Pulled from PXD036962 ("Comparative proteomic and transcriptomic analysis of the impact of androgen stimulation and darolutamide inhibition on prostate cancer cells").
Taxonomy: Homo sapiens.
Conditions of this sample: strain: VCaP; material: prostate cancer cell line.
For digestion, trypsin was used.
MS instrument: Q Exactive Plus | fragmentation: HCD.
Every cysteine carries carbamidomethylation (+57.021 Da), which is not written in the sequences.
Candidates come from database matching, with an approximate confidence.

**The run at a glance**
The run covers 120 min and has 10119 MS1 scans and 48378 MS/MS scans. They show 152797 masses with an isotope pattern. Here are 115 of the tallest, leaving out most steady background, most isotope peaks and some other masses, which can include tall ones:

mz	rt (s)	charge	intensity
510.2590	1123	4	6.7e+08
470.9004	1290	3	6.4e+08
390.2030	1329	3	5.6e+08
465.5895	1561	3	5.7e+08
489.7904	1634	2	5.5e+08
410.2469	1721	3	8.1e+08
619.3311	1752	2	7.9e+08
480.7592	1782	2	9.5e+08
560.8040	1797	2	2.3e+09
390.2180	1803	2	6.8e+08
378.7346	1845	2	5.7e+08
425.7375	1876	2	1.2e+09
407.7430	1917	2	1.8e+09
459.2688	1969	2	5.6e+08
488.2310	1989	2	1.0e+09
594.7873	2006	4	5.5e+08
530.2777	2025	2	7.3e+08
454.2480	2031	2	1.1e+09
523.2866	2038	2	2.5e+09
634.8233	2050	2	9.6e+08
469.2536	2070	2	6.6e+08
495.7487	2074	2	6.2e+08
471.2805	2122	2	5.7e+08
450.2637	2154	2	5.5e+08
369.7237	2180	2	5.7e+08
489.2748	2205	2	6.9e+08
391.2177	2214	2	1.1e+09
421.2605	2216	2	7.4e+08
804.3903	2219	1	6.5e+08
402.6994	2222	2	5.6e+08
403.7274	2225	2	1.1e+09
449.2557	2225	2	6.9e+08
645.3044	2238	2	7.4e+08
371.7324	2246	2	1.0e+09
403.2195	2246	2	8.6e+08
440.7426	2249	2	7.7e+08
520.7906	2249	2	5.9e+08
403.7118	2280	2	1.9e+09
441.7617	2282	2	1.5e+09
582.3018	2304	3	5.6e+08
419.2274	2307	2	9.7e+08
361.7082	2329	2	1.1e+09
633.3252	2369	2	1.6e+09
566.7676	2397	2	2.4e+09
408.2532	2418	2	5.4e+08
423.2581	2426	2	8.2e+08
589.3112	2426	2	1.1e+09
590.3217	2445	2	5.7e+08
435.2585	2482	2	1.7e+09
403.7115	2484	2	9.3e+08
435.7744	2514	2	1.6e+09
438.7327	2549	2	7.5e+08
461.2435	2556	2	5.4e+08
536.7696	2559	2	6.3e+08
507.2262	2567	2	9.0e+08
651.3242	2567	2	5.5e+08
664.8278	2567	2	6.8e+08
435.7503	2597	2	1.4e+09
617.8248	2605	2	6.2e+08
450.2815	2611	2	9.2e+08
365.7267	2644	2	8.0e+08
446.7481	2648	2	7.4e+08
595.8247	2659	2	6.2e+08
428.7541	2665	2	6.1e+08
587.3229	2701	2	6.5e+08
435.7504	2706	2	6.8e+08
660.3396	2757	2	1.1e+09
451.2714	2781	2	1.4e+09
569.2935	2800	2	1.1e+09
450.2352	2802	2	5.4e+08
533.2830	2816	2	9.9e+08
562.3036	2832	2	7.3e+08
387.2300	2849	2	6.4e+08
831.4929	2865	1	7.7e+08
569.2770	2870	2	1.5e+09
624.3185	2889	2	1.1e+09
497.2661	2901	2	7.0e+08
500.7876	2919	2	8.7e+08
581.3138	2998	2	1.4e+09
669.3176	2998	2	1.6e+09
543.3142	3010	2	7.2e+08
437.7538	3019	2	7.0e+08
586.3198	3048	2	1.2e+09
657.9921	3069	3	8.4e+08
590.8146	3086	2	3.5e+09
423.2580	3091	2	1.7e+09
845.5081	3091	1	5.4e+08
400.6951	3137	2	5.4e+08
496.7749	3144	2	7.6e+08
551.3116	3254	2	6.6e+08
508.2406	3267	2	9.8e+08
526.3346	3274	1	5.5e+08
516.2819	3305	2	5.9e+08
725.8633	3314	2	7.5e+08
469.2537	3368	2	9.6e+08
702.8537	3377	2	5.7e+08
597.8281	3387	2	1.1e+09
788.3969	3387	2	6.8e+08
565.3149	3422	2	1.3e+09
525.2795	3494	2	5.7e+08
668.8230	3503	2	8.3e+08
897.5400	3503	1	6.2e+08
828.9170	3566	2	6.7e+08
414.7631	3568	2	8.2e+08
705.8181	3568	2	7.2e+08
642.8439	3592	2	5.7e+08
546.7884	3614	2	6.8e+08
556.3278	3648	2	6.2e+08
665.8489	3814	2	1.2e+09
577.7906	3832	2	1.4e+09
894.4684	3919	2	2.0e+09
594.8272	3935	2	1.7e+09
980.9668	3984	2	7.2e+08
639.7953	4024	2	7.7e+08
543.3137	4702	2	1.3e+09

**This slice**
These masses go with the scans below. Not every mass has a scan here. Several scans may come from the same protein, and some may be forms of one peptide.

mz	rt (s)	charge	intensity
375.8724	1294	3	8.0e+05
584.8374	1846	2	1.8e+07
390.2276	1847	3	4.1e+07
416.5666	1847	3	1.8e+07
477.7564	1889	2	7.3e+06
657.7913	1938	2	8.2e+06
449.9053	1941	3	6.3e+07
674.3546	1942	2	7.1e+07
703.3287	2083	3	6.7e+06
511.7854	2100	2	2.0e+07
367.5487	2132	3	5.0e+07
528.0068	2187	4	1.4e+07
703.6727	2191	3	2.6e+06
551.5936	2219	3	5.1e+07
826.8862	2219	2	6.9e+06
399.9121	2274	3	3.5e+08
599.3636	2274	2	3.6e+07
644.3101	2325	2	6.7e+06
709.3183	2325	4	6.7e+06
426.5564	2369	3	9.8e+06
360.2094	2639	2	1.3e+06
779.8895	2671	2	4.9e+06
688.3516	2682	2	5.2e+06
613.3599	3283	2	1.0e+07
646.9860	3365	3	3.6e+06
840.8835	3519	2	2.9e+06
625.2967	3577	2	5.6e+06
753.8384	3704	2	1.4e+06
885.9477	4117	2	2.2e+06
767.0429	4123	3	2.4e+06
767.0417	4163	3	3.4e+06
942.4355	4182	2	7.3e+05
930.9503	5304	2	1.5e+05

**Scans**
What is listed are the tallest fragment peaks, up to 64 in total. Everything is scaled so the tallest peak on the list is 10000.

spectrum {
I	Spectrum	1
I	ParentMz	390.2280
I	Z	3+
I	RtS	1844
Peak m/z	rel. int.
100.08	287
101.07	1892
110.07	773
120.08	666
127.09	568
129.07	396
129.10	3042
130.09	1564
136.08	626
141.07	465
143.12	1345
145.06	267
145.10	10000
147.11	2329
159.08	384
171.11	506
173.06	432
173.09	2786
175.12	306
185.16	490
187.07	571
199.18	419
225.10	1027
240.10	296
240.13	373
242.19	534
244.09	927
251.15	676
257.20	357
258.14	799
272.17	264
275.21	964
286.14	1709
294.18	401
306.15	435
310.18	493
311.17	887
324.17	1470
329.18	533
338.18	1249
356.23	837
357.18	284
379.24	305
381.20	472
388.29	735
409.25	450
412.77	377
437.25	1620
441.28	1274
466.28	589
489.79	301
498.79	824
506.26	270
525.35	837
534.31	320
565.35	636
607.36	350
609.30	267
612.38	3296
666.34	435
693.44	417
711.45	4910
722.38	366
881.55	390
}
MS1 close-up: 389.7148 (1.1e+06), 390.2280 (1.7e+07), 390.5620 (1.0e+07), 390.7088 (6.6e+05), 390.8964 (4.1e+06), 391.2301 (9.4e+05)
Fragment matches: 147.11 is y1 +K; 275.21 is y2 +K; 388.29 is y3 +L; 525.35 is y4 +H; 612.38 is y5 +S; 711.45 is y6 +V; 356.23 is y6++; 412.77 is y7++ +I; 881.55 is y8 +G; 441.28 is y8++; 498.79 is y9++ +D; 534.31 is y10++ +A; 173.09 is b2 +TA; 129.10 is y1-H2O; 130.09 is y1-NH3; 257.20 is y2-H2O; 693.44 is y6-H2O; 489.79 is y9-H2O++; 145.10 is a2; 143.12 is internal GI-CO; 145.06 is internal DG-CO; 159.08 is internal AD-CO; 171.11 is internal GI; 173.06 is internal DG; 187.07 is internal AD; 225.10 is internal SH; 242.19 is internal LK; 244.09 is internal ADG; 251.15 is internal HL; 286.14 is internal DGI; 306.15 is internal VSH-H2O; 324.17 is internal VSH; 338.18 is internal SHL; 357.18 is internal ADGI; 379.24 is internal HLK; 437.25 is internal IVSH; 466.28 is internal SHLK; 110.07 is immonium H
Interpretation: TADGIVSHLKK
Assignment confidence: 99%
Protein: Protein disulfide-isomerase A3 (PDIA3, P30101)

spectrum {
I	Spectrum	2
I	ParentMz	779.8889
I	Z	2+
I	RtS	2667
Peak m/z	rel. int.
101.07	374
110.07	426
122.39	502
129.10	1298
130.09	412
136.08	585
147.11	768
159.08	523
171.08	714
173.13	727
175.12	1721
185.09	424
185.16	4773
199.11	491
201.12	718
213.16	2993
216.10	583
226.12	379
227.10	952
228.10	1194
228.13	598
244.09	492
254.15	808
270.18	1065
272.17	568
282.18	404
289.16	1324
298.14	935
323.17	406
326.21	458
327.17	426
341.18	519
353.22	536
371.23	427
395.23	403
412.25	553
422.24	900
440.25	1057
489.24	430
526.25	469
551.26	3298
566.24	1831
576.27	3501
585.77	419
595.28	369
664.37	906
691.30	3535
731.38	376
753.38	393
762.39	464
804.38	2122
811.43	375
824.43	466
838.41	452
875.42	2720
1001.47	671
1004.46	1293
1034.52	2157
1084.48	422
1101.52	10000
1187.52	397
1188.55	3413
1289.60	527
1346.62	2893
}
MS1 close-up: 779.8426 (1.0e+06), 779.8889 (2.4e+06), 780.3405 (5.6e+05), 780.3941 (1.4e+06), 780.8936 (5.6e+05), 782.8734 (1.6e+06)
Fragment matches: 175.12 is y1 +R; 289.16 is y2 +N; 489.24 is y4 +AE; 576.27 is y5 +S; 691.30 is y6 +D; 804.38 is y7 +I; 875.42 is y8 +A; 1004.46 is y9 +E; 1101.52 is y10 +P; 551.26 is y10++; 1188.55 is y11 +S; 1289.60 is y12 +T; 1346.62 is y13 +G; 213.16 is b2 +VL; 270.18 is b3 +G; 371.23 is b4 +T; 1084.48 is y10-NH3; 585.77 is y11-H2O++; 353.22 is b4-H2O; 440.25 is b5-H2O; 185.16 is a2; 159.08 is internal GT; 185.09 is internal SP; 199.11 is internal PE-CO; 216.10 is internal EN-CO; 227.10 is internal PE; 244.09 is internal EN; 298.14 is internal PEA
Interpretation: VLGTSPEAIDSAENR
Assignment confidence: 99%
Protein: Multifunctional protein CAD (CAD, P27708)

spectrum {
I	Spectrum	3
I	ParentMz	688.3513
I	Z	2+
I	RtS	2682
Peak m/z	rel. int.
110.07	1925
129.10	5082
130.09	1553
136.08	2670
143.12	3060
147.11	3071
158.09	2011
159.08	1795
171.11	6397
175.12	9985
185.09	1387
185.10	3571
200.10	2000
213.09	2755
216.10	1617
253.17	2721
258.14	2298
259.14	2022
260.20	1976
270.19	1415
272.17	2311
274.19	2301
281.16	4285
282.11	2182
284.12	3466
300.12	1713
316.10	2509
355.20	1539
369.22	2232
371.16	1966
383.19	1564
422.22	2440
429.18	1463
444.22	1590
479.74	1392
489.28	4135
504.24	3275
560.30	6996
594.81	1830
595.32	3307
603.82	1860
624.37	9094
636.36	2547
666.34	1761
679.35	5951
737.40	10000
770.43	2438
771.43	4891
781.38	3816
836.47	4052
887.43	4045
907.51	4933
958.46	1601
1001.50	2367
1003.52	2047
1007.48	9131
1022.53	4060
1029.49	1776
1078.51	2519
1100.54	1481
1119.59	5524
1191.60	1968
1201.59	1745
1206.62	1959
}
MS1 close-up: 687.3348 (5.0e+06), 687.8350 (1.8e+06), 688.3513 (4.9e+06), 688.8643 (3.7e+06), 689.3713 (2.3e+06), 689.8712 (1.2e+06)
Fragment matches: 175.12 is y1 +R; 489.28 is y5; 781.38 is y7 +YE; 1007.48 is y9 +PE; 504.24 is y9++; 1078.51 is y10 +A; 1191.60 is y11 +L; 185.10 is b1 +(+27.99)-R; 369.22 is b3 +LA; 595.32 is b5 +PE; 887.43 is b7 +YE; 444.22 is b7++; 958.46 is b8 +A; 479.74 is b8++; 1029.49 is b9 +A; 1100.54 is b10 +A; 1201.59 is b11 +T; 158.09 is y1-NH3; 259.14 is y2-NH3; 281.16 is b2-NH3; 270.19 is a2; 1001.50 is a9; 679.35 is precursor-H2O++; 136.08 is immonium Y
Interpretation: (+27.99)-RLAPEYEAAATR
Assignment confidence: 85%
Protein: Protein disulfide-isomerase A3 (PDIA3, P30101)

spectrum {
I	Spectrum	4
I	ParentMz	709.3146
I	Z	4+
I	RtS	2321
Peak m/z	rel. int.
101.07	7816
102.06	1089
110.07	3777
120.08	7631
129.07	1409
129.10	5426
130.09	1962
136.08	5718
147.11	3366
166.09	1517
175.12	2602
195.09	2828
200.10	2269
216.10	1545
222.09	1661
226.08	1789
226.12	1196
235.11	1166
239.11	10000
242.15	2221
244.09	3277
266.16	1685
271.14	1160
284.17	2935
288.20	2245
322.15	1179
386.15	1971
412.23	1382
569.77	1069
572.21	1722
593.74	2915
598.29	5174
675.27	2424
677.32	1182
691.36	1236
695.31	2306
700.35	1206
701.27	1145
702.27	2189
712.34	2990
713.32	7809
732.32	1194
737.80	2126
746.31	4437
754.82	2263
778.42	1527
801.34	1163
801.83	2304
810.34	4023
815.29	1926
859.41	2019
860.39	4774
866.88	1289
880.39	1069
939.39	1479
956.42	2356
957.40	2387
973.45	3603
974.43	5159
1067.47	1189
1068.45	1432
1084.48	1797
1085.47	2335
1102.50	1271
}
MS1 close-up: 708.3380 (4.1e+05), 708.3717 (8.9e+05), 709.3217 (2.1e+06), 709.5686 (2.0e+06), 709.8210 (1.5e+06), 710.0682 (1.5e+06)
Fragment matches: 147.11 is y1 +K; 284.17 is y2 +H; 412.23 is y3 +Q; 271.14 is y4++ +E; 598.29 is y5 +G; 200.10 is y5+++; 713.32 is y6 +N(+0.98); 860.39 is y7 +F; 974.43 is y8 +N; 1102.50 is y9 +Q; 239.11 is b2 +TH; 386.15 is b3 +M(+15.99); 572.21 is b5 +AD; 815.29 is b7 +EN; 593.74 is b10++ +KNE; 675.27 is b11++ +Y; 746.31 is b13++ +AA; 810.34 is b14++ +Q; 866.88 is b15++ +L; 129.10 is y1-H2O; 130.09 is y1-NH3; 266.16 is y2-H2O; 695.31 is y6-H2O; 956.42 is y8-H2O; 957.40 is y8-NH3; 1084.48 is y9-H2O; 1085.47 is y9-NH3; 880.39 is y15-H2O++; 322.15 is b3-CH4SO; 702.27 is b12-NH3++; 737.80 is b13-NH3++; 801.34 is b14-H2O++; 801.83 is b14-NH3++; 216.10 is internal EN-CO; 226.08 is internal EN-H2O; 235.11 is internal YA; 242.15 is internal QL; 244.09 is internal EN; 101.07 is immonium Q; 102.06 is immonium E; 110.07 is immonium H; 120.08 is immonium F; 136.08 is immonium Y
Interpretation: THM(+15.99)ADENKNEYAAQLQNFN(+0.98)GEQHK
Assignment confidence: 95%
Protein: Formin-binding protein 1-like (FNBP1L, Q5T0N5)

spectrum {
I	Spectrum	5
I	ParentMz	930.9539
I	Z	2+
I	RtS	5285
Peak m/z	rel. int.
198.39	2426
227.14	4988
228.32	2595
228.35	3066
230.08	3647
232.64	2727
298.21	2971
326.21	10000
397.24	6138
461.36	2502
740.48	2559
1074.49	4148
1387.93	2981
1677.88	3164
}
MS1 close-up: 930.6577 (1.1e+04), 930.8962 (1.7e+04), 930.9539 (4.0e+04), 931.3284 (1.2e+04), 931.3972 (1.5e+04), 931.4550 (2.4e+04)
Fragment matches: 1074.49 is y9; 227.14 is b2 +(+27.99)-VV; 326.21 is b3 +V; 397.24 is b4 +A; 298.21 is a3
Interpretation: (+27.99)-VVVAENFDEIVNNENK
Assignment confidence: 40%
Protein: Protein disulfide-isomerase A3 (PDIA3, P30101), if the peptide is right

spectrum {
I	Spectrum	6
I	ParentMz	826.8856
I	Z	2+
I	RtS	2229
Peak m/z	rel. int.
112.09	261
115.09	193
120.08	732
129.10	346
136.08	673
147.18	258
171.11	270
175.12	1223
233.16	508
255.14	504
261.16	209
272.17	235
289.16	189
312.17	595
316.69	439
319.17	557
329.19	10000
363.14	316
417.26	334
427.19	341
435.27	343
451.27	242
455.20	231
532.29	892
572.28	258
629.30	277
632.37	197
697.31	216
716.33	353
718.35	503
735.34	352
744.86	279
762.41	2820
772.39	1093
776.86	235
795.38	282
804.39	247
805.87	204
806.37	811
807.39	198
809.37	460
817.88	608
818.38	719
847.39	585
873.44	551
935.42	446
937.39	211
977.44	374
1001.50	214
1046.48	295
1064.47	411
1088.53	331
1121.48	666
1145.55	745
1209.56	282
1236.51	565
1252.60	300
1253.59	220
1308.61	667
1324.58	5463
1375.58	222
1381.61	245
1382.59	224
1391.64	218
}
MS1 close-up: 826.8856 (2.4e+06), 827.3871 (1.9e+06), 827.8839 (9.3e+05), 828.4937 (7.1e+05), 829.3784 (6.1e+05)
Fragment matches: 175.12 is y1 +R; 272.17 is y2 +P; 329.19 is y3 +G; 735.34 is y7; 806.37 is y8 +A; 935.42 is y9 +E; 1064.47 is y10 +E; 1121.48 is y11 +G; 1236.51 is y12 +D; 261.16 is b2 +IF; 417.26 is b3 +R; 532.29 is b4 +D; 718.35 is b6 +GE; 847.39 is b7 +E; 1046.48 is b10 +AGA; 1209.56 is b11 +Y; 1324.58 is b12 +D; 1381.61 is b13 +G; 255.14 is y2-NH3; 312.17 is y3-NH3; 427.19 is y4-NH3; 1375.58 is y13-NH3; 572.28 is b5-NH3; 233.16 is a2; 817.88 is precursor-H2O++; 818.38 is precursor-NH3++; 112.09 is immonium R-NH3; 120.08 is immonium F; 136.08 is immonium Y
Interpretation: IFRDGEEAGAYDGPR
Assignment confidence: 99%
Protein: Protein disulfide-isomerase A3 (PDIA3, P30101)
Likely interfering peptide: TPM(+15.99)YGSQTPLQDGSR (2+, m/z 827.38): 319.17 is y3; 772.39 is y7; 873.44 is y8; 1001.50 is y9; 1088.53 is y10; 1145.55 is y11

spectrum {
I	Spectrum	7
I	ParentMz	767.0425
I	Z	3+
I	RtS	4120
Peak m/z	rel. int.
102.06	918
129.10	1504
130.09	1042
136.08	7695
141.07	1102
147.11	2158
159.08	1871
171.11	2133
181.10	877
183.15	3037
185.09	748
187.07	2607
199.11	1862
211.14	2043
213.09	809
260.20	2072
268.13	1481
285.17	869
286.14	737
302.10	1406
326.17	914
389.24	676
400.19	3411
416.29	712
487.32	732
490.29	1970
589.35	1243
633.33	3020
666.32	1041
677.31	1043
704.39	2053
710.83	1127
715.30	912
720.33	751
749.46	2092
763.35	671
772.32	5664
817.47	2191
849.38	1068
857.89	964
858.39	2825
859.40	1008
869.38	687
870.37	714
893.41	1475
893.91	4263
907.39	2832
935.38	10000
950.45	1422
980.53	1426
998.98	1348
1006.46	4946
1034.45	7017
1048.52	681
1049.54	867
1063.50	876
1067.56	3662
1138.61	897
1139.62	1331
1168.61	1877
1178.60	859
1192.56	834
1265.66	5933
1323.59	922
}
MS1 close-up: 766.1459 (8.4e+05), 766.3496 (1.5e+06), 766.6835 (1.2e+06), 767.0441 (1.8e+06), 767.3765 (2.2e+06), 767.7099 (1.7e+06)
Fragment matches: 147.11 is y1 +K; 389.24 is y3 +LE; 490.29 is y4 +T; 589.35 is y5 +V; 704.39 is y6 +D; 817.47 is y7 +I; 980.53 is y8 +Y; 1067.56 is y9 +S; 1168.61 is y10 +T; 1265.66 is y11 +P; 633.33 is y11++; 285.17 is b2 +RQ; 400.19 is b3 +N(+0.98); 715.30 is b6 +GEE; 772.32 is b7 +G; 935.38 is b8 +Y; 1034.45 is b9 +V; 129.10 is y1-H2O; 130.09 is y1-NH3; 1049.54 is y9-H2O; 998.98 is y18-H2O++; 1063.50 is y19-NH3++; 907.39 is a8; 1006.46 is a9; 159.08 is internal GE-CO; 171.11 is internal PT-CO; 181.10 is internal PT-H2O; 187.07 is internal GE; 199.11 is internal PT; 268.13 is internal PTS-H2O; 286.14 is internal PTS; 302.10 is internal N(+0.98)GE; 677.31 is internal PTSYID; 102.06 is immonium E; 136.08 is immonium Y
Interpretation: RQN(+0.98)GEEGYVPTSYIDVTLEK
Assignment confidence: 95%
Protein: Formin-binding protein 1-like (FNBP1L, Q5T0N5)

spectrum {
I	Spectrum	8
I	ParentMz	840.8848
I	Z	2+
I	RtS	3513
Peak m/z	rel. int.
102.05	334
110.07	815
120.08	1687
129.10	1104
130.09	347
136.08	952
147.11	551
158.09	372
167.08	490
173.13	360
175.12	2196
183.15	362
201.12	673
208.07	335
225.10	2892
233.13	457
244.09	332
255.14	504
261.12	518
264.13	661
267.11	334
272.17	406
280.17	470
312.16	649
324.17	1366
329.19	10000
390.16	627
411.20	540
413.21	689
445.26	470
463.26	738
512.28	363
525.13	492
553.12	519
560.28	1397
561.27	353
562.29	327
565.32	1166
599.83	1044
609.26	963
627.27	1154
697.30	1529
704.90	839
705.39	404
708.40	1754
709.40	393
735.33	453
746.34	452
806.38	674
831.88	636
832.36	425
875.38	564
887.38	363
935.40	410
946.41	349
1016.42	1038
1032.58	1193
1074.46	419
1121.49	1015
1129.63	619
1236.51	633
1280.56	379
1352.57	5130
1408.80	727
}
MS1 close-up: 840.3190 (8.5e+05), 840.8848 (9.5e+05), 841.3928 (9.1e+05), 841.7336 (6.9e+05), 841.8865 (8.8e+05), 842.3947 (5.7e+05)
Compared with scan 6, this peptide measures about 28.00 Da heavier. Recurring here: that scan's y1, y2, y3, y7, y8, y11 and y12. Moved by the same mass: scan 6's b3 to 445.26, b4 to 560.28, b6 to 746.34, b7 to 875.38, b12 to 1352.57.
Fragment matches: 175.12 is y1 +R; 272.17 is y2 +P; 329.19 is y3 +G; 735.33 is y7; 806.38 is y8 +A; 1121.49 is y11 +GEE; 1236.51 is y12 +D; 445.26 is b3 +(+27.99)-IFR; 560.28 is b4 +D; 746.34 is b6 +GE; 875.38 is b7 +E; 946.41 is b8 +A; 1352.57 is b12; 158.09 is y1-NH3; 255.14 is y2-NH3; 312.16 is y3-NH3; 831.88 is precursor-H2O++; 832.36 is precursor-NH3++; 102.05 is immonium E; 120.08 is immonium F; 136.08 is immonium Y
Interpretation: (+27.99)-IFRDGEEAGAYDGPR
Assignment confidence: 85%
Protein: Protein disulfide-isomerase A3 (PDIA3, P30101)

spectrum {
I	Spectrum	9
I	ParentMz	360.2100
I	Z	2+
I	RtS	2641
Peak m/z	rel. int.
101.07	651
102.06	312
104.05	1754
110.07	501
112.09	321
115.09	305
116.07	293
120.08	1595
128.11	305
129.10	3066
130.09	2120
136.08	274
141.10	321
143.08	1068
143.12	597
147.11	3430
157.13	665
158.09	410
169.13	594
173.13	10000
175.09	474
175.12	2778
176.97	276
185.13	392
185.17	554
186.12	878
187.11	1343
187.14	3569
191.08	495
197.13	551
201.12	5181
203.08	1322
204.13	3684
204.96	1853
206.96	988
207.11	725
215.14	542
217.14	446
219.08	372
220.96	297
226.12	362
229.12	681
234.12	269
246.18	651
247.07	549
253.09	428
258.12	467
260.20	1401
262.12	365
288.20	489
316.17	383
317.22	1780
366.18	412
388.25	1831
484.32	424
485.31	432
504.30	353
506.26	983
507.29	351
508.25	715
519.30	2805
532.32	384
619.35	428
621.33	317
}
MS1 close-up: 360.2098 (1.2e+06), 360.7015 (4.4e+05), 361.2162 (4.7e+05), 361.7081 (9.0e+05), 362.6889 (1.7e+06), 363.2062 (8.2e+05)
Fragment matches: 147.11 is y1 +K; 204.13 is y2 +G; 317.22 is y3 +I; 388.25 is y4 +A; 519.30 is y5 +M; 201.12 is b2 +SL; 129.10 is y1-H2O; 130.09 is y1-NH3; 186.12 is y2-H2O; 187.11 is y2-NH3; 173.13 is a2; 157.13 is internal AI-CO; 175.09 is internal MA-CO; 185.13 is internal AI; 203.08 is internal MA; 316.17 is internal LMA; 104.05 is immonium M
Interpretation: SLMAIGK
Assignment confidence: 99%
Protein: Phosphatidylinositol 4-kinase beta (PI4KB, Q9UBF8)

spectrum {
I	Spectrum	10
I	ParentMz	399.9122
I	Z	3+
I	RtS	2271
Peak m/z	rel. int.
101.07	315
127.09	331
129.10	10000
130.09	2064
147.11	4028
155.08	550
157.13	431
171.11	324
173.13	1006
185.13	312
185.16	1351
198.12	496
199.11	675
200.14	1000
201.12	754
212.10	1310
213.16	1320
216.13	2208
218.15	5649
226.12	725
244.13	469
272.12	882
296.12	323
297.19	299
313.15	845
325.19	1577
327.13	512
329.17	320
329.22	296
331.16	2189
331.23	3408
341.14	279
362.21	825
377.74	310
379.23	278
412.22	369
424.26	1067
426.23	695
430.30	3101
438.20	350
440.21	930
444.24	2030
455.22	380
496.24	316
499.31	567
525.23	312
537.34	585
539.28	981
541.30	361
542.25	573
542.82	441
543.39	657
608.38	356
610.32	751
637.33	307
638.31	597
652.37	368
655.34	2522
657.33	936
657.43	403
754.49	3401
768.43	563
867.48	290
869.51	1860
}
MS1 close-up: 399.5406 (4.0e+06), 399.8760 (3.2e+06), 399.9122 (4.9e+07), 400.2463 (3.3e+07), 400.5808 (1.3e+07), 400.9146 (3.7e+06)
Fragment matches: 147.11 is y1 +K; 218.15 is y2 +A; 331.23 is y3 +I; 430.30 is y4 +V; 543.39 is y5 +I; 657.43 is y6 +N; 754.49 is y7 +P; 377.74 is y7++; 869.51 is y8 +D; 499.31 is y9++ +K; 542.82 is y10++ +S; 201.12 is b2 +LS; 329.22 is b3 +K; 444.24 is b4 +D; 541.30 is b5 +P; 655.34 is b6 +N; 768.43 is b7 +I; 867.48 is b8 +V; 129.10 is y1-H2O; 130.09 is y1-NH3; 200.14 is y2-H2O; 426.23 is b4-H2O; 637.33 is b6-H2O; 638.31 is b6-NH3; 173.13 is a2; 157.13 is internal IA-CO; 185.13 is internal IA; 185.16 is internal IV-CO; 198.12 is internal SK-H2O; 212.10 is internal PN; 213.16 is internal IV; 216.13 is internal SK; 244.13 is internal KD; 313.15 is internal SKD-H2O; 325.19 is internal PNI; 327.13 is internal DPN; 331.16 is internal SKD; 424.26 is internal PNIV; 440.21 is internal DPNI; 455.22 is internal KDPN; 537.34 is internal PNIVI; 608.38 is internal PNIVIA
Interpretation: LSKDPNIVIAK
Assignment confidence: 99%
Protein: Protein disulfide-isomerase A3 (PDIA3, P30101)

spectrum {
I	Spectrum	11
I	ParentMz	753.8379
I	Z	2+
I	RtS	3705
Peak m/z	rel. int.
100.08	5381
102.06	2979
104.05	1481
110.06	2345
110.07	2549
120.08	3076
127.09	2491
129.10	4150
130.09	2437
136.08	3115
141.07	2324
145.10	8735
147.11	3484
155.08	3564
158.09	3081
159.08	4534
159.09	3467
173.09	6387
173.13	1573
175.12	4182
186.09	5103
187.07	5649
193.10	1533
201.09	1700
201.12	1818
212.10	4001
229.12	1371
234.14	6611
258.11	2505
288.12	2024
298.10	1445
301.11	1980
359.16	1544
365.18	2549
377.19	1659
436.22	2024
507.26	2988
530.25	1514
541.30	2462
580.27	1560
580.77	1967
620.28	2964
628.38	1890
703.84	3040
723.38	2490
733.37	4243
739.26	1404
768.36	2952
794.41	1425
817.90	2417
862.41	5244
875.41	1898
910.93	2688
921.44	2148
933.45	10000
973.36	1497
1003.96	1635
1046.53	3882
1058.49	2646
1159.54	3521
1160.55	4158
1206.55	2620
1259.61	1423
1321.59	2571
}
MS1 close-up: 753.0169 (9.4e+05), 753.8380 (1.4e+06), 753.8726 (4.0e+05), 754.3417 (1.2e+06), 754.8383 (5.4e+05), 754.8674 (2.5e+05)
Fragment matches: 175.12 is y1 +R; 377.19 is y3 +AM; 620.28 is y5 +NE; 733.37 is y6 +L; 862.41 is y7 +E; 933.45 is y8 +A; 1046.53 is y9 +L; 1206.55 is y10 +C; 1321.59 is y11 +D; 186.09 is b2 +NA; 301.11 is b3 +D; 158.09 is a2; 102.06 is immonium E; 104.05 is immonium M
Interpretation: NADCLAELNEAMR
Assignment confidence: 99%
Protein: Interferon regulatory factor 2-binding protein 1 (IRF2BP1, Q8IU81)

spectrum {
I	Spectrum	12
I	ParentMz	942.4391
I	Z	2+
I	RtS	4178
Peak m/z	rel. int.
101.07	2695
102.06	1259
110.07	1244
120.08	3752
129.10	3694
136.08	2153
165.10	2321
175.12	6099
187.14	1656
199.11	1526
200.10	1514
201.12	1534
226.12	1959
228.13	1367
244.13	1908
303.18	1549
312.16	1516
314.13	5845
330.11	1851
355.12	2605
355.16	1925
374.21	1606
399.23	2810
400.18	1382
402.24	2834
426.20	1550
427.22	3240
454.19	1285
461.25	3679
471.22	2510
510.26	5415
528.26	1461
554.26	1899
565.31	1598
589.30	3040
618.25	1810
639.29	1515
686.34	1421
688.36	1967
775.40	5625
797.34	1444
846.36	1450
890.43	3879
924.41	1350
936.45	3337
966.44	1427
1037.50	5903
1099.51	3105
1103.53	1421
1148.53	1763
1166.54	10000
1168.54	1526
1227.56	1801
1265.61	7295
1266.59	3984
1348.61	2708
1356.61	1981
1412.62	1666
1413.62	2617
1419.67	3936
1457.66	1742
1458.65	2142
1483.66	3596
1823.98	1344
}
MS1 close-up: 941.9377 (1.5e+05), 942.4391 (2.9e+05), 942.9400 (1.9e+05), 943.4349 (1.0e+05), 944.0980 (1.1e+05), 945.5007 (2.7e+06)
Fragment matches: 175.12 is y1 +R; 402.24 is y4 +GAV; 565.31 is y5 +Y; 936.45 is y8 +NEQ; 1099.51 is y9 +Y; 1227.56 is y10 +Q; 1356.61 is y11 +E; 1457.66 is y12 +T; 199.11 is b2 +(+27.99)-VA; 314.13 is b3 +D; 427.22 is b4 +L; 528.26 is b5 +T; 510.26 is b5-H2O; 639.29 is b6-H2O; 399.23 is a4; 228.13 is internal GAV; 101.07 is immonium Q; 102.06 is immonium E; 136.08 is immonium Y; 1458.65 is y12 13C
Interpretation: (+27.99)-VADLTEQYNEQYGAVR
Assignment confidence: 85%
Protein: RNA-binding protein 4 (RBM4, Q9BWF3)

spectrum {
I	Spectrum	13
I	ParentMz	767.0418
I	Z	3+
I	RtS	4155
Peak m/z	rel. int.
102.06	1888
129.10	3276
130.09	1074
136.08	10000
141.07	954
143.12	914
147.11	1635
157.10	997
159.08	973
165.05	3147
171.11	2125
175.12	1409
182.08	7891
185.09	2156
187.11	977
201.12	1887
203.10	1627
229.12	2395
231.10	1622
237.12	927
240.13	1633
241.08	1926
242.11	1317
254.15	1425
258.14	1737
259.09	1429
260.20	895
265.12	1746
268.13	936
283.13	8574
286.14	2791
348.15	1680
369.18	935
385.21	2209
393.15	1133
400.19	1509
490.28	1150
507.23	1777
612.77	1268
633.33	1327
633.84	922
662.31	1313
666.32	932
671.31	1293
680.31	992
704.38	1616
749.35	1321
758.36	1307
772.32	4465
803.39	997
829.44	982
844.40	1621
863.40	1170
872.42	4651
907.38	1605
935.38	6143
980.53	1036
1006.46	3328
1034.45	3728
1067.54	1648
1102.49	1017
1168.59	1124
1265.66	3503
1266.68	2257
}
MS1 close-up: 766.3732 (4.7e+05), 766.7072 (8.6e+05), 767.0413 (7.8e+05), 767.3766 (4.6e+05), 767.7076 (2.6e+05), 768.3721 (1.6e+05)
The same precursor as scan 7. The peaks in common include that scan's y1, y4, y6, y8, y9, y10, y11 and y11++.
Fragment matches: 147.11 is y1 +K; 490.28 is y4 +TLE; 704.38 is y6 +DV; 980.53 is y8 +YI; 1067.54 is y9 +S; 1168.59 is y10 +T; 1265.66 is y11 +P; 633.33 is y11++; 400.19 is b3 +RQN(+0.98); 772.32 is b7; 935.38 is b8 +Y; 1034.45 is b9 +V; 129.10 is y1-H2O; 130.09 is y1-NH3; 258.14 is y2-H2O; 907.38 is a8; 1006.46 is a9; 268.13 is internal PTS-H2O; 286.14 is internal PTS; 385.21 is internal VPTS; 102.06 is immonium E; 136.08 is immonium Y
Interpretation: RQN(+0.98)GEEGYVPTSYIDVTLEK
Assignment confidence: 98%
Protein: Formin-binding protein 1-like (FNBP1L, Q5T0N5)

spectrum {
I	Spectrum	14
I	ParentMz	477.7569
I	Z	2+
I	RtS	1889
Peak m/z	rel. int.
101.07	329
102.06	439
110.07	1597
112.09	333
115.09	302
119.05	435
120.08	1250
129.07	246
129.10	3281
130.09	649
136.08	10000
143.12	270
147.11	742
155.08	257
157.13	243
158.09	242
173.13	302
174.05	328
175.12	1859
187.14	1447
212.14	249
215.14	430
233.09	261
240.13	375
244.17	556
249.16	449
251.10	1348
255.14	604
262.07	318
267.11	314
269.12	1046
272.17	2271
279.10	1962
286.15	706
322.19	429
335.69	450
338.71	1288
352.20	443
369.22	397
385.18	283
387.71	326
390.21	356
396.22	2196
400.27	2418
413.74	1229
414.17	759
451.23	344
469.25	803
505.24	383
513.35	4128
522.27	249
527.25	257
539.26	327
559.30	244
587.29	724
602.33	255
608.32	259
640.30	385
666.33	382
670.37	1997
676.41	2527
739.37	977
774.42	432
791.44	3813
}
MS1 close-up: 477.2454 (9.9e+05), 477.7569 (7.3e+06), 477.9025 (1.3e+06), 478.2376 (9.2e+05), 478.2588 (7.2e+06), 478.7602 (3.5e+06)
Fragment matches: 175.12 is y1 +R; 272.17 is y2 +P; 400.27 is y3 +K; 513.35 is y4 +L; 676.41 is y5 +Y; 338.71 is y5++; 791.44 is y6 +N(+0.98); 396.22 is y6++; 279.10 is b2 +YN(+0.98); 158.09 is y1-NH3; 255.14 is y2-NH3; 774.42 is y6-NH3; 387.71 is y6-NH3++; 262.07 is b2-NH3; 251.10 is a2; 414.17 is a3; 112.09 is immonium R-NH3; 136.08 is immonium Y
Interpretation: YN(+0.98)YLKPR
Assignment confidence: 99%
Protein: ATP synthase F(0) complex subunit e, mitochondrial (ATP5ME, P56385)

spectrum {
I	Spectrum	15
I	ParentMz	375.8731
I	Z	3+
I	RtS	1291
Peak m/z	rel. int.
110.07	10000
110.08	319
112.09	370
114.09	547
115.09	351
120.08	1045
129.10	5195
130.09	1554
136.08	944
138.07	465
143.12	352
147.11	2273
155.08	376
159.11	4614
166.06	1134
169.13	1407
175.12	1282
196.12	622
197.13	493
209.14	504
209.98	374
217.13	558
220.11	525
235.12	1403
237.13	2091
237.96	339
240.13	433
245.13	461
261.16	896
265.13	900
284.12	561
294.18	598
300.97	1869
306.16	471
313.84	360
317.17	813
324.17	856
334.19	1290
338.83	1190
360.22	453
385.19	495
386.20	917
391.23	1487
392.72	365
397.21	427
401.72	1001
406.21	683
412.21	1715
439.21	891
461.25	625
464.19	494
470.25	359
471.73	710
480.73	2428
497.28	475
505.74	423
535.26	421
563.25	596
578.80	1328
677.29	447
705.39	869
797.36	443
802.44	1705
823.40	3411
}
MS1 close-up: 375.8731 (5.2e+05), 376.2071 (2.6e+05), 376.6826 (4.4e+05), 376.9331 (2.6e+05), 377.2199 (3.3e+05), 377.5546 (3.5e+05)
Fragment matches: 147.11 is y1 +K; 294.18 is y2 +F; 391.23 is y3 +P; 196.12 is y3++; 705.39 is y6 +GEK; 802.44 is y7 +P; 401.72 is y7++; 470.25 is y8++ +H; 313.84 is y8+++; 324.17 is b3 +SVH; 129.10 is y1-H2O; 130.09 is y1-NH3; 392.72 is y7-H2O++; 461.25 is y8-H2O++; 306.16 is b3-H2O; 159.11 is a2; 284.12 is internal PGE; 334.19 is internal VHP; 110.07 is immonium H; 120.08 is immonium F
Interpretation: SVHPGEKPFK
Assignment confidence: 99%
Protein: Zinc finger protein 62 homolog (ZFP62, Q8NB50)

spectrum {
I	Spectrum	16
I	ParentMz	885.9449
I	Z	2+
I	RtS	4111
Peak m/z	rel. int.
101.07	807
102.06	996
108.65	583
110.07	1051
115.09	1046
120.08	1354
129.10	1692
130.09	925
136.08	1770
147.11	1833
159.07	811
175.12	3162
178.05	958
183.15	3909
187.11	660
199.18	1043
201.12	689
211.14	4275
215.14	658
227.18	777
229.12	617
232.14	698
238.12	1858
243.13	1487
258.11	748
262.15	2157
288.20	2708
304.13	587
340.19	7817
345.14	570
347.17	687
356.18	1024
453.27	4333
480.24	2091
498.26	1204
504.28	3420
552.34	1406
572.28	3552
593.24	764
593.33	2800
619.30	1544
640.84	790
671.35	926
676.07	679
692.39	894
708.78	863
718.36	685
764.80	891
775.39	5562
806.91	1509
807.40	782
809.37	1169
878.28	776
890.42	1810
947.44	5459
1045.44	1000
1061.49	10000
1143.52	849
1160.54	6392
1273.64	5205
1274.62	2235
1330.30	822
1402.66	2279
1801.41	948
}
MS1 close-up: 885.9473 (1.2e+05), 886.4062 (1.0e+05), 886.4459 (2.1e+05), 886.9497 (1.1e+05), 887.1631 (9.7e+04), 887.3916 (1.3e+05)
Fragment matches: 175.12 is y1 +R; 288.20 is y2 +I; 504.28 is y4 +SE; 619.30 is y5 +D; 775.39 is y7 +GV; 890.42 is y8 +D; 947.44 is y9 +G; 1061.49 is y10 +N; 1160.54 is y11 +V; 1273.64 is y12 +L; 1402.66 is y13 +E; 806.91 is y15++ +PL; 159.07 is b2 +GT; 498.26 is b5 +PLE; 1143.52 is y11-NH3; 238.12 is b3-H2O; 480.24 is b5-H2O; 593.33 is b6-H2O; 692.39 is b7-H2O; 183.15 is internal PL-CO; 211.14 is internal PL; 215.14 is internal LE-CO; 243.13 is internal LE; 340.19 is internal PLE; 453.27 is internal PLEL; 102.06 is immonium E
Interpretation: GTPLELVNGDGVDSEIR
Assignment confidence: 99%
Protein: Phosphatidylinositol 4-kinase beta (PI4KB, Q9UBF8)

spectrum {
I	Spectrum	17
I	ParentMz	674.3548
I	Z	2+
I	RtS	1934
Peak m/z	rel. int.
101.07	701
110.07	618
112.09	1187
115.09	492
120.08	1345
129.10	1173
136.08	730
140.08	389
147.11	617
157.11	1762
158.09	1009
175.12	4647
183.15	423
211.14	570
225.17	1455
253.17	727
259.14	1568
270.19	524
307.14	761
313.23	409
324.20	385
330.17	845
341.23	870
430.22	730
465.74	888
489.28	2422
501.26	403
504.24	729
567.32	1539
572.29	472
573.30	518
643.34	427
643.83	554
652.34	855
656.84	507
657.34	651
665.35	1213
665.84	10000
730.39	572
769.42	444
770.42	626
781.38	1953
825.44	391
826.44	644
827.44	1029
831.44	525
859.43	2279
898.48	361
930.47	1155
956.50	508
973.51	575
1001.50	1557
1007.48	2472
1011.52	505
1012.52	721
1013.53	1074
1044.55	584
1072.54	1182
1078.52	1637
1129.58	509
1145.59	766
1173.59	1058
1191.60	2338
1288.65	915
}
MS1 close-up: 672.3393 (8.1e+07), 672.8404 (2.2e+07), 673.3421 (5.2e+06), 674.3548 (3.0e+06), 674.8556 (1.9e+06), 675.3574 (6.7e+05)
Against scan 3, this peptide measures about 27.99 Da lighter. Shared peaks include scan 3's y1, y5, y7, y9, y9++, y10 and y11. Shifted by that mass, divided by the ion's charge: scan 3's b3 to 341.23, b5 to 567.32, b7 to 859.43, b7++ to 430.22, b8 to 930.47.
Fragment matches: 175.12 is y1 +R; 489.28 is y5; 781.38 is y7 +YE; 1007.48 is y9 +PE; 504.24 is y9++; 1078.52 is y10 +A; 1191.60 is y11 +L; 270.19 is b2 +RL; 341.23 is b3 +A; 567.32 is b5 +PE; 730.39 is b6 +Y; 859.43 is b7 +E; 430.22 is b7++; 930.47 is b8 +A; 465.74 is b8++; 1001.50 is b9 +A; 501.26 is b9++; 1072.54 is b10 +A; 1173.59 is b11 +T; 157.11 is y1-H2O; 158.09 is y1-NH3; 259.14 is y2-NH3; 330.17 is y3-NH3; 253.17 is b2-NH3; 324.20 is b3-NH3; 313.23 is a3; 973.51 is a9; 1044.55 is a10; 1145.59 is a11; 665.35 is precursor-H2O++; 665.84 is precursor-NH3++; 112.09 is immonium R-NH3; 136.08 is immonium Y
Interpretation: RLAPEYEAAATR
Assignment confidence: 99%
Protein: Protein disulfide-isomerase A3 (PDIA3, P30101)

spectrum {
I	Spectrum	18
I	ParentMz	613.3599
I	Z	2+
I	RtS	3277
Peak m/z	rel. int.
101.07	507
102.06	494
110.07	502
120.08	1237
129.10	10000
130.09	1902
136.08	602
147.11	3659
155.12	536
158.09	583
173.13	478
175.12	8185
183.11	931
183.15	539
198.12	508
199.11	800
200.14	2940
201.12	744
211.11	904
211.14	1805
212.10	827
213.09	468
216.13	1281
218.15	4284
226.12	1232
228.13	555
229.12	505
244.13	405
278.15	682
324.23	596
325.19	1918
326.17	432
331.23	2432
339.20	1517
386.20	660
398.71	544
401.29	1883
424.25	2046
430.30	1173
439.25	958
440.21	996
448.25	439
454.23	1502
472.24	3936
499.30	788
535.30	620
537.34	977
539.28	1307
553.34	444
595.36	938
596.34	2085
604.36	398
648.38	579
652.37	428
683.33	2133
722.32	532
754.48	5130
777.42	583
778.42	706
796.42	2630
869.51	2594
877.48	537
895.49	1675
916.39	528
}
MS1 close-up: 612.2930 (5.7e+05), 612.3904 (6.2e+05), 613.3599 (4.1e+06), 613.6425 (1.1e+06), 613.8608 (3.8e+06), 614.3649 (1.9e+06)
Compared with scan 10, the neutral mass is about 27.99 Da heavier. The peaks in common include scan 10's y1, y2, y3, y4, y7, y8 and y9++. Shifted by that mass: that scan's b2 to 229.12, b4 to 472.24, b6 to 683.33, b7 to 796.42, b8 to 895.49.
Fragment matches: 147.11 is y1 +K; 218.15 is y2 +A; 331.23 is y3 +I; 430.30 is y4 +V; 754.48 is y7 +PNI; 869.51 is y8 +D; 499.30 is y9++ +K; 229.12 is b2 +(+27.99)-LS; 472.24 is b4 +KD; 683.33 is b6 +PN; 796.42 is b7 +I; 398.71 is b7++; 895.49 is b8 +V; 448.25 is b8++; 129.10 is y1-H2O; 130.09 is y1-NH3; 200.14 is y2-H2O; 211.11 is b2-H2O; 339.20 is b3-H2O; 454.23 is b4-H2O; 877.48 is b8-H2O; 201.12 is a2; 604.36 is precursor-H2O++; 198.12 is internal SK-H2O; 212.10 is internal PN; 213.09 is internal DP; 216.13 is internal SK; 228.13 is internal NI; 244.13 is internal KD; 325.19 is internal PNI; 424.25 is internal PNIV; 440.21 is internal DPNI; 537.34 is internal PNIVI
Interpretation: (+27.99)-LSKDPNIVIAK
Assignment confidence: 85%
Protein: Protein disulfide-isomerase A3 (PDIA3, P30101)

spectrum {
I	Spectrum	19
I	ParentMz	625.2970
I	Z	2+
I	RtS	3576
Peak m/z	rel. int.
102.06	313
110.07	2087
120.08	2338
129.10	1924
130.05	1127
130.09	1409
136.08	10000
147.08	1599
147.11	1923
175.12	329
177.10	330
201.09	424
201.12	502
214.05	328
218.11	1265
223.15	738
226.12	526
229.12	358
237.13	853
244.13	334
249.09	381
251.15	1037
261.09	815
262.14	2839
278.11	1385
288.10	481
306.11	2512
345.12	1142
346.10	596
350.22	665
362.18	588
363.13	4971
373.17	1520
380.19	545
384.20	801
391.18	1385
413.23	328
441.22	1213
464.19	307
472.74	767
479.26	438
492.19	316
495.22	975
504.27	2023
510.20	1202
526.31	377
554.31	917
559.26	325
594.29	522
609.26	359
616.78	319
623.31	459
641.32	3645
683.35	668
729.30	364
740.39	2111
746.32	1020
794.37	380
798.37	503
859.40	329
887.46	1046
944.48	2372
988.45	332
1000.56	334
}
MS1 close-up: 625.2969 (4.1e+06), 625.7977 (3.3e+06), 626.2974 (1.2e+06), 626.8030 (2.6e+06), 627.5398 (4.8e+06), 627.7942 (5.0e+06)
Fragment matches: 147.11 is y1 +K; 262.14 is y2 +D; 391.18 is y3 +E; 504.27 is y4 +I; 641.32 is y5 +H; 740.39 is y6 +V; 887.46 is y7 +F; 944.48 is y8 +G; 472.74 is y8++; 306.11 is b2 +(+27.99)-NY; 363.13 is b3 +G; 510.20 is b4 +F; 609.26 is b5 +V; 746.32 is b6 +H; 859.40 is b7 +I; 988.45 is b8 +E; 129.10 is y1-H2O; 130.09 is y1-NH3; 244.13 is y2-H2O; 373.17 is y3-H2O; 623.31 is y5-H2O; 288.10 is b2-H2O; 345.12 is b3-H2O; 346.10 is b3-NH3; 492.19 is b4-H2O; 729.30 is b6-NH3; 278.11 is a2; 616.78 is precursor-NH3++; 223.15 is internal HI-CO; 237.13 is internal VH; 251.15 is internal HI; 350.22 is internal VHI; 362.18 is internal HIE-H2O; 380.19 is internal HIE; 384.20 is internal FVH; 441.22 is internal GFVH; 479.26 is internal VHIE; 495.22 is internal HIED; 102.06 is immonium E; 110.07 is immonium H; 120.08 is immonium F; 136.08 is immonium Y
Interpretation: (+27.99)-NYGFVHIEDK
Assignment confidence: 90%
Protein: RNA-binding protein 4 (RBM4, Q9BWF3) (or a close relative)

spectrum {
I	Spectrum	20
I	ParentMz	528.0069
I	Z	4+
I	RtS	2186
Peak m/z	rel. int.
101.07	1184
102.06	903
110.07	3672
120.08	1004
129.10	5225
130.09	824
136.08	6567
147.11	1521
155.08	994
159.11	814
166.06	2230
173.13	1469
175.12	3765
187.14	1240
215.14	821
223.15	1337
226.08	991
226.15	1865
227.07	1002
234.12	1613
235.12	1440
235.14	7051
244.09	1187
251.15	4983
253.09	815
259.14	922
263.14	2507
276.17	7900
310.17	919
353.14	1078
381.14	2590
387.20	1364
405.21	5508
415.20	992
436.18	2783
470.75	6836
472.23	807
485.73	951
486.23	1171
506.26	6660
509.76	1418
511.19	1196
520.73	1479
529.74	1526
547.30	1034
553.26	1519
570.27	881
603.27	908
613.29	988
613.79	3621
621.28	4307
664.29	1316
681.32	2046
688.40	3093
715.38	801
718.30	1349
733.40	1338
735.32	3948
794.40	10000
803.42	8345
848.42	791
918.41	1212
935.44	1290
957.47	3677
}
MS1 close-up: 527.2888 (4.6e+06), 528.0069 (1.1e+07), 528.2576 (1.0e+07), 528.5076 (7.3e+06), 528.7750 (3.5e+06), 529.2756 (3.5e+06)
Fragment matches: 175.12 is y1 +R; 276.17 is y2 +T; 405.21 is y3 +E; 506.26 is y4 +T; 621.28 is y5 +D; 735.32 is y6 +N; 848.42 is y7 +L; 935.44 is y8 +S; 244.09 is b2 +QD; 259.14 is y2-NH3; 387.20 is y3-H2O; 603.27 is y5-H2O; 718.30 is y6-NH3; 918.41 is y8-NH3; 226.08 is b2-H2O; 227.07 is b2-NH3; 381.14 is b4-NH3; 511.19 is b5-H2O; 485.73 is b9-H2O++; 486.23 is b9-NH3++; 529.74 is b10-NH3++; 101.07 is a1; 547.30 is internal PKPHS; 102.06 is immonium E; 110.07 is immonium H
Interpretation: QDGPMPKPHSVSLNDTETR
Assignment confidence: 99%
Protein: Vesicle-associated membrane protein-associated protein A (VAPA, Q9P0L0)

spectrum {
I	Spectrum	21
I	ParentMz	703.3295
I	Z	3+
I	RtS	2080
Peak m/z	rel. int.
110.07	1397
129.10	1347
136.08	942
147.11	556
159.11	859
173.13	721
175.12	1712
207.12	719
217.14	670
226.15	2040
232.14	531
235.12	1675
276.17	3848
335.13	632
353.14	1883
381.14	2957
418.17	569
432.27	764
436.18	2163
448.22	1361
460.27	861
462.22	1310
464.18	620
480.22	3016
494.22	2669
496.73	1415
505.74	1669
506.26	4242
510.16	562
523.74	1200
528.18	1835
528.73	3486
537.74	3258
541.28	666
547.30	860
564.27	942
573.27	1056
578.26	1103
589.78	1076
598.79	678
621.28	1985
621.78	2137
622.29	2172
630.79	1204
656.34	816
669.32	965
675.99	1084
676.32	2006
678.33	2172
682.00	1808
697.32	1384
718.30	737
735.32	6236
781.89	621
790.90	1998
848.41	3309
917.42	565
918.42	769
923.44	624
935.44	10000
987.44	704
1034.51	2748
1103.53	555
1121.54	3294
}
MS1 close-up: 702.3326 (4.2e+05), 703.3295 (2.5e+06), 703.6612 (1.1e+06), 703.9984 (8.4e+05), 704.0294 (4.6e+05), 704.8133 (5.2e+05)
Against scan 20, this peptide measures about 1.03 Da lighter. Recurring here: scan 20's y1, y2, y4, y5, y6, y7 and y8.
Fragment matches: 175.12 is y1 +R; 276.17 is y2 +T; 506.26 is y4 +TE; 621.28 is y5 +D; 735.32 is y6 +N; 848.41 is y7 +L; 935.44 is y8 +S; 1034.51 is y9 +V; 1121.54 is y10 +S; 678.33 is y12++ +PH; 790.90 is y14++ +PK; 381.14 is b4; 528.18 is b5 +M(+15.99); 987.44 is b9; 494.22 is b9++; 537.74 is b10++ +S; 630.79 is b12++ +VS; 718.30 is y6-NH3; 917.42 is y8-H2O; 918.42 is y8-NH3; 1103.53 is y10-H2O; 669.32 is y12-H2O++; 781.89 is y14-H2O++; 464.18 is b5-CH4SO; 510.16 is b5-H2O; 923.44 is b9-CH4SO; 528.73 is b10-H2O++; 578.26 is b11-H2O++; 621.78 is b12-H2O++; 353.14 is a4; 682.00 is precursor-CH4SO+++; 697.32 is precursor-H2O+++; 207.12 is internal PH-CO; 226.15 is internal PK; 235.12 is internal PH; 460.27 is internal PKPH; 547.30 is internal PKPHS; 110.07 is immonium H; 622.29 is b12-H2O++ 13C
Interpretation: (-17.03)-QDGPM(+15.99)PKPHSVSLNDTETR
Assignment confidence: 99%
Protein: Vesicle-associated membrane protein-associated protein A (VAPA, Q9P0L0)

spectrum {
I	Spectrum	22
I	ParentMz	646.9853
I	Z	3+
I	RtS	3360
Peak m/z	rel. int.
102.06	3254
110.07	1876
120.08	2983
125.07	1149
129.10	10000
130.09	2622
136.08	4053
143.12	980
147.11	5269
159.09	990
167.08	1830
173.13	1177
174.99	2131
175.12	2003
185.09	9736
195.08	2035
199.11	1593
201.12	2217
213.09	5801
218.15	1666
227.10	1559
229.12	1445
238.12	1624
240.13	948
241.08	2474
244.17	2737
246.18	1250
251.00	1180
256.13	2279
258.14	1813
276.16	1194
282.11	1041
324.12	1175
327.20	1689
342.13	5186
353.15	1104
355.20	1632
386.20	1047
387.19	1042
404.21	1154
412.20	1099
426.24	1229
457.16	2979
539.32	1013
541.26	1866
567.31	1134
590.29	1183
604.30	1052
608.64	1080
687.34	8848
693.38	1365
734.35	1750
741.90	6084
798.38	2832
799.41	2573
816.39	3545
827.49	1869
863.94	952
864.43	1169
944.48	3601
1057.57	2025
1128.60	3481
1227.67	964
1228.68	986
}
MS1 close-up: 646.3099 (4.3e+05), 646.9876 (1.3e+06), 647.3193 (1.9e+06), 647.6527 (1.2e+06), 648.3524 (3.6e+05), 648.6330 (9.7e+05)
Fragment matches: 147.11 is y1 +K; 276.16 is y2 +E; 404.21 is y3 +Q; 590.29 is y4 +W; 687.34 is y5 +P; 816.39 is y6 +E; 944.48 is y7 +K; 1057.57 is y8 +L; 1128.60 is y9 +A; 1227.67 is y10 +V; 693.38 is y12++ +SA; 741.90 is y13++ +P; 799.41 is y14++ +D; 863.94 is y15++ +E; 608.64 is y16+++ +P; 213.09 is b2 +DP; 342.13 is b3 +E; 457.16 is b4 +D; 129.10 is y1-H2O; 130.09 is y1-NH3; 258.14 is y2-H2O; 386.20 is y3-H2O; 387.19 is y3-NH3; 798.38 is y6-H2O; 195.08 is b2-H2O; 324.12 is b3-H2O; 185.09 is a2; 199.11 is internal PE-CO; 227.10 is internal PE; 238.12 is internal PSA-H2O; 256.13 is internal PSA; 355.20 is internal KEP; 412.20 is internal PWQ; 426.24 is internal PSAVA; 539.32 is internal PSAVAL; 102.06 is immonium E; 159.09 is immonium W; 864.43 is y15++ 13C; 1228.68 is y10 13C
Interpretation: DPEDPSAVALKEPWQEK
Assignment confidence: 99%
Protein: Phosphatidylinositol 4-kinase beta (PI4KB, Q9UBF8)

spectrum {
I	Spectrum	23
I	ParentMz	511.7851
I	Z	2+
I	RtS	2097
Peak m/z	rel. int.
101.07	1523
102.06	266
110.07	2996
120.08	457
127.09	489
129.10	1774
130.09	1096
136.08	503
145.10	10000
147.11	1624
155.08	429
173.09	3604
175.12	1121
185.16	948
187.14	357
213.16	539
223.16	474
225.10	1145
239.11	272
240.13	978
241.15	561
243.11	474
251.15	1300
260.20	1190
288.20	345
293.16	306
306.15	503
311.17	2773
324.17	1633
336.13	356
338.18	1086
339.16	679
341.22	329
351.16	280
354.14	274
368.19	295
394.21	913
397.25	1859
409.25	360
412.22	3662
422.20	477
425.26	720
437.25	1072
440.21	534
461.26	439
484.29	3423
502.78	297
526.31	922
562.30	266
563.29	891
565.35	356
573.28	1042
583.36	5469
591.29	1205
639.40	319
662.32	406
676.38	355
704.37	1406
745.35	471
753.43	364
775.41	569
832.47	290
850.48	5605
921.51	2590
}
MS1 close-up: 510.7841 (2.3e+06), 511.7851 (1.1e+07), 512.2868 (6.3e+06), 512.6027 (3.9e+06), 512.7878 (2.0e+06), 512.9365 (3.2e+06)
Against scan 1, this peptide measures about 146.11 Da lighter. The peaks in common include scan 1's b2 and y1. Moved by the same mass, divided by the ion's charge: scan 1's y10++ to 461.26 (y9++ here).
Fragment matches: 147.11 is y1 +K; 260.20 is y2 +L; 397.25 is y3 +H; 484.29 is y4 +S; 583.36 is y5 +V; 850.48 is y8 +D(-18.01)GI; 921.51 is y9 +A; 461.26 is y9++; 173.09 is b2 +TA; 440.21 is b5 +D(-18.01)GI; 129.10 is y1-H2O; 130.09 is y1-NH3; 565.35 is y5-H2O; 832.47 is y8-H2O; 155.08 is b2-H2O; 422.20 is b5-H2O; 145.10 is a2; 412.22 is a5; 502.78 is precursor-H2O++; 185.16 is internal IV-CO; 213.16 is internal IV; 223.16 is internal HL-CO; 225.10 is internal SH; 251.15 is internal HL; 306.15 is internal VSH-H2O; 324.17 is internal VSH; 338.18 is internal SHL; 339.16 is internal AD(-18.01)GI; 437.25 is internal IVSH; 110.07 is immonium H
Interpretation: TAD(-18.01)GIVSHLK
Assignment confidence: 85%
Protein: Protein disulfide-isomerase A3 (PDIA3, P30101)

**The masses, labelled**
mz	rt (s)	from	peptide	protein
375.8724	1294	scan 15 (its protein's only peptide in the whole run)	SVHPGEKPFK	ZFP62 (rests on one peptide)
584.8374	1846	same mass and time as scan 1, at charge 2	TADGIVSHLKK	PDIA3
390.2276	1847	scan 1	TADGIVSHLKK	PDIA3
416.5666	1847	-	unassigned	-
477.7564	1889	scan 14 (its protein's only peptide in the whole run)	YN(+0.98)YLKPR	ATP5ME (rests on one peptide)
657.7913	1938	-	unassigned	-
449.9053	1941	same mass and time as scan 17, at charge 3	RLAPEYEAAATR	PDIA3
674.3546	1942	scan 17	RLAPEYEAAATR	PDIA3
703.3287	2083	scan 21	(-17.03)-QDGPM(+15.99)PKPHSVSLNDTETR	VAPA
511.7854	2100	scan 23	TAD(-18.01)GIVSHLK	PDIA3
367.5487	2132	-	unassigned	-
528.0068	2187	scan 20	QDGPMPKPHSVSLNDTETR	VAPA
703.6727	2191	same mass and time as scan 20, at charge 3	QDGPMPKPHSVSLNDTETR	VAPA
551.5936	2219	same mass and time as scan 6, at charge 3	IFRDGEEAGAYDGPR	PDIA3
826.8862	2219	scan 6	IFRDGEEAGAYDGPR	PDIA3
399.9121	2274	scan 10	LSKDPNIVIAK	PDIA3
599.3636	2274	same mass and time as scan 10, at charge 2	LSKDPNIVIAK	PDIA3
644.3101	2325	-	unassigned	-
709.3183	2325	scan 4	THM(+15.99)ADENKNEYAAQLQNFN(+0.98)GEQHK	FNBP1L
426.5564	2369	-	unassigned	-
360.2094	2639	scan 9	SLMAIGK	PI4KB
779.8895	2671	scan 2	VLGTSPEAIDSAENR	CAD
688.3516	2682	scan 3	(+27.99)-RLAPEYEAAATR	PDIA3
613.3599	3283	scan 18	(+27.99)-LSKDPNIVIAK	PDIA3
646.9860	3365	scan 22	DPEDPSAVALKEPWQEK	PI4KB
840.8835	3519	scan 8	(+27.99)-IFRDGEEAGAYDGPR	PDIA3
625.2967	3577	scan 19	(+27.99)-NYGFVHIEDK	RBM4 (or a close relative)
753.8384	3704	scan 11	NADCLAELNEAMR	IRF2BP1
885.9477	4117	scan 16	GTPLELVNGDGVDSEIR	PI4KB
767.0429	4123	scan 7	RQN(+0.98)GEEGYVPTSYIDVTLEK	FNBP1L
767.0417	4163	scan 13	RQN(+0.98)GEEGYVPTSYIDVTLEK	FNBP1L
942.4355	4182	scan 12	(+27.99)-VADLTEQYNEQYGAVR	RBM4
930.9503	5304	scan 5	(+27.99)-VVVAENFDEIVNNENK (only a guess)	PDIA3, if the peptide is right

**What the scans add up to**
- Scans 1, 3, 6, 8, 10, 17, 18 and 23: 5 peptides of Protein disulfide-isomerase A3 (PDIA3, P30101). These scans cover residues 62-73, 105-130 and 423-433 of its 505 residues. Scan 5 may belong here too.
- Scans 4, 7 and 13: 2 peptides of Formin-binding protein 1-like (FNBP1L, Q5T0N5). These scans cover residues 179-202 and 581-600 of its 605 residues.
- Scans 9, 16 and 22: 3 peptides of Phosphatidylinositol 4-kinase beta (PI4KB, Q9UBF8). These scans cover residues 72-88, 331-337 and 524-540 of its 816 residues.
- Scans 12 and 19: 2 peptides of RNA-binding protein 4 (RBM4, Q9BWF3). These scans cover residues 36-45 and 183-198 of its 364 residues. 1 of the peptides could also come from a close relative.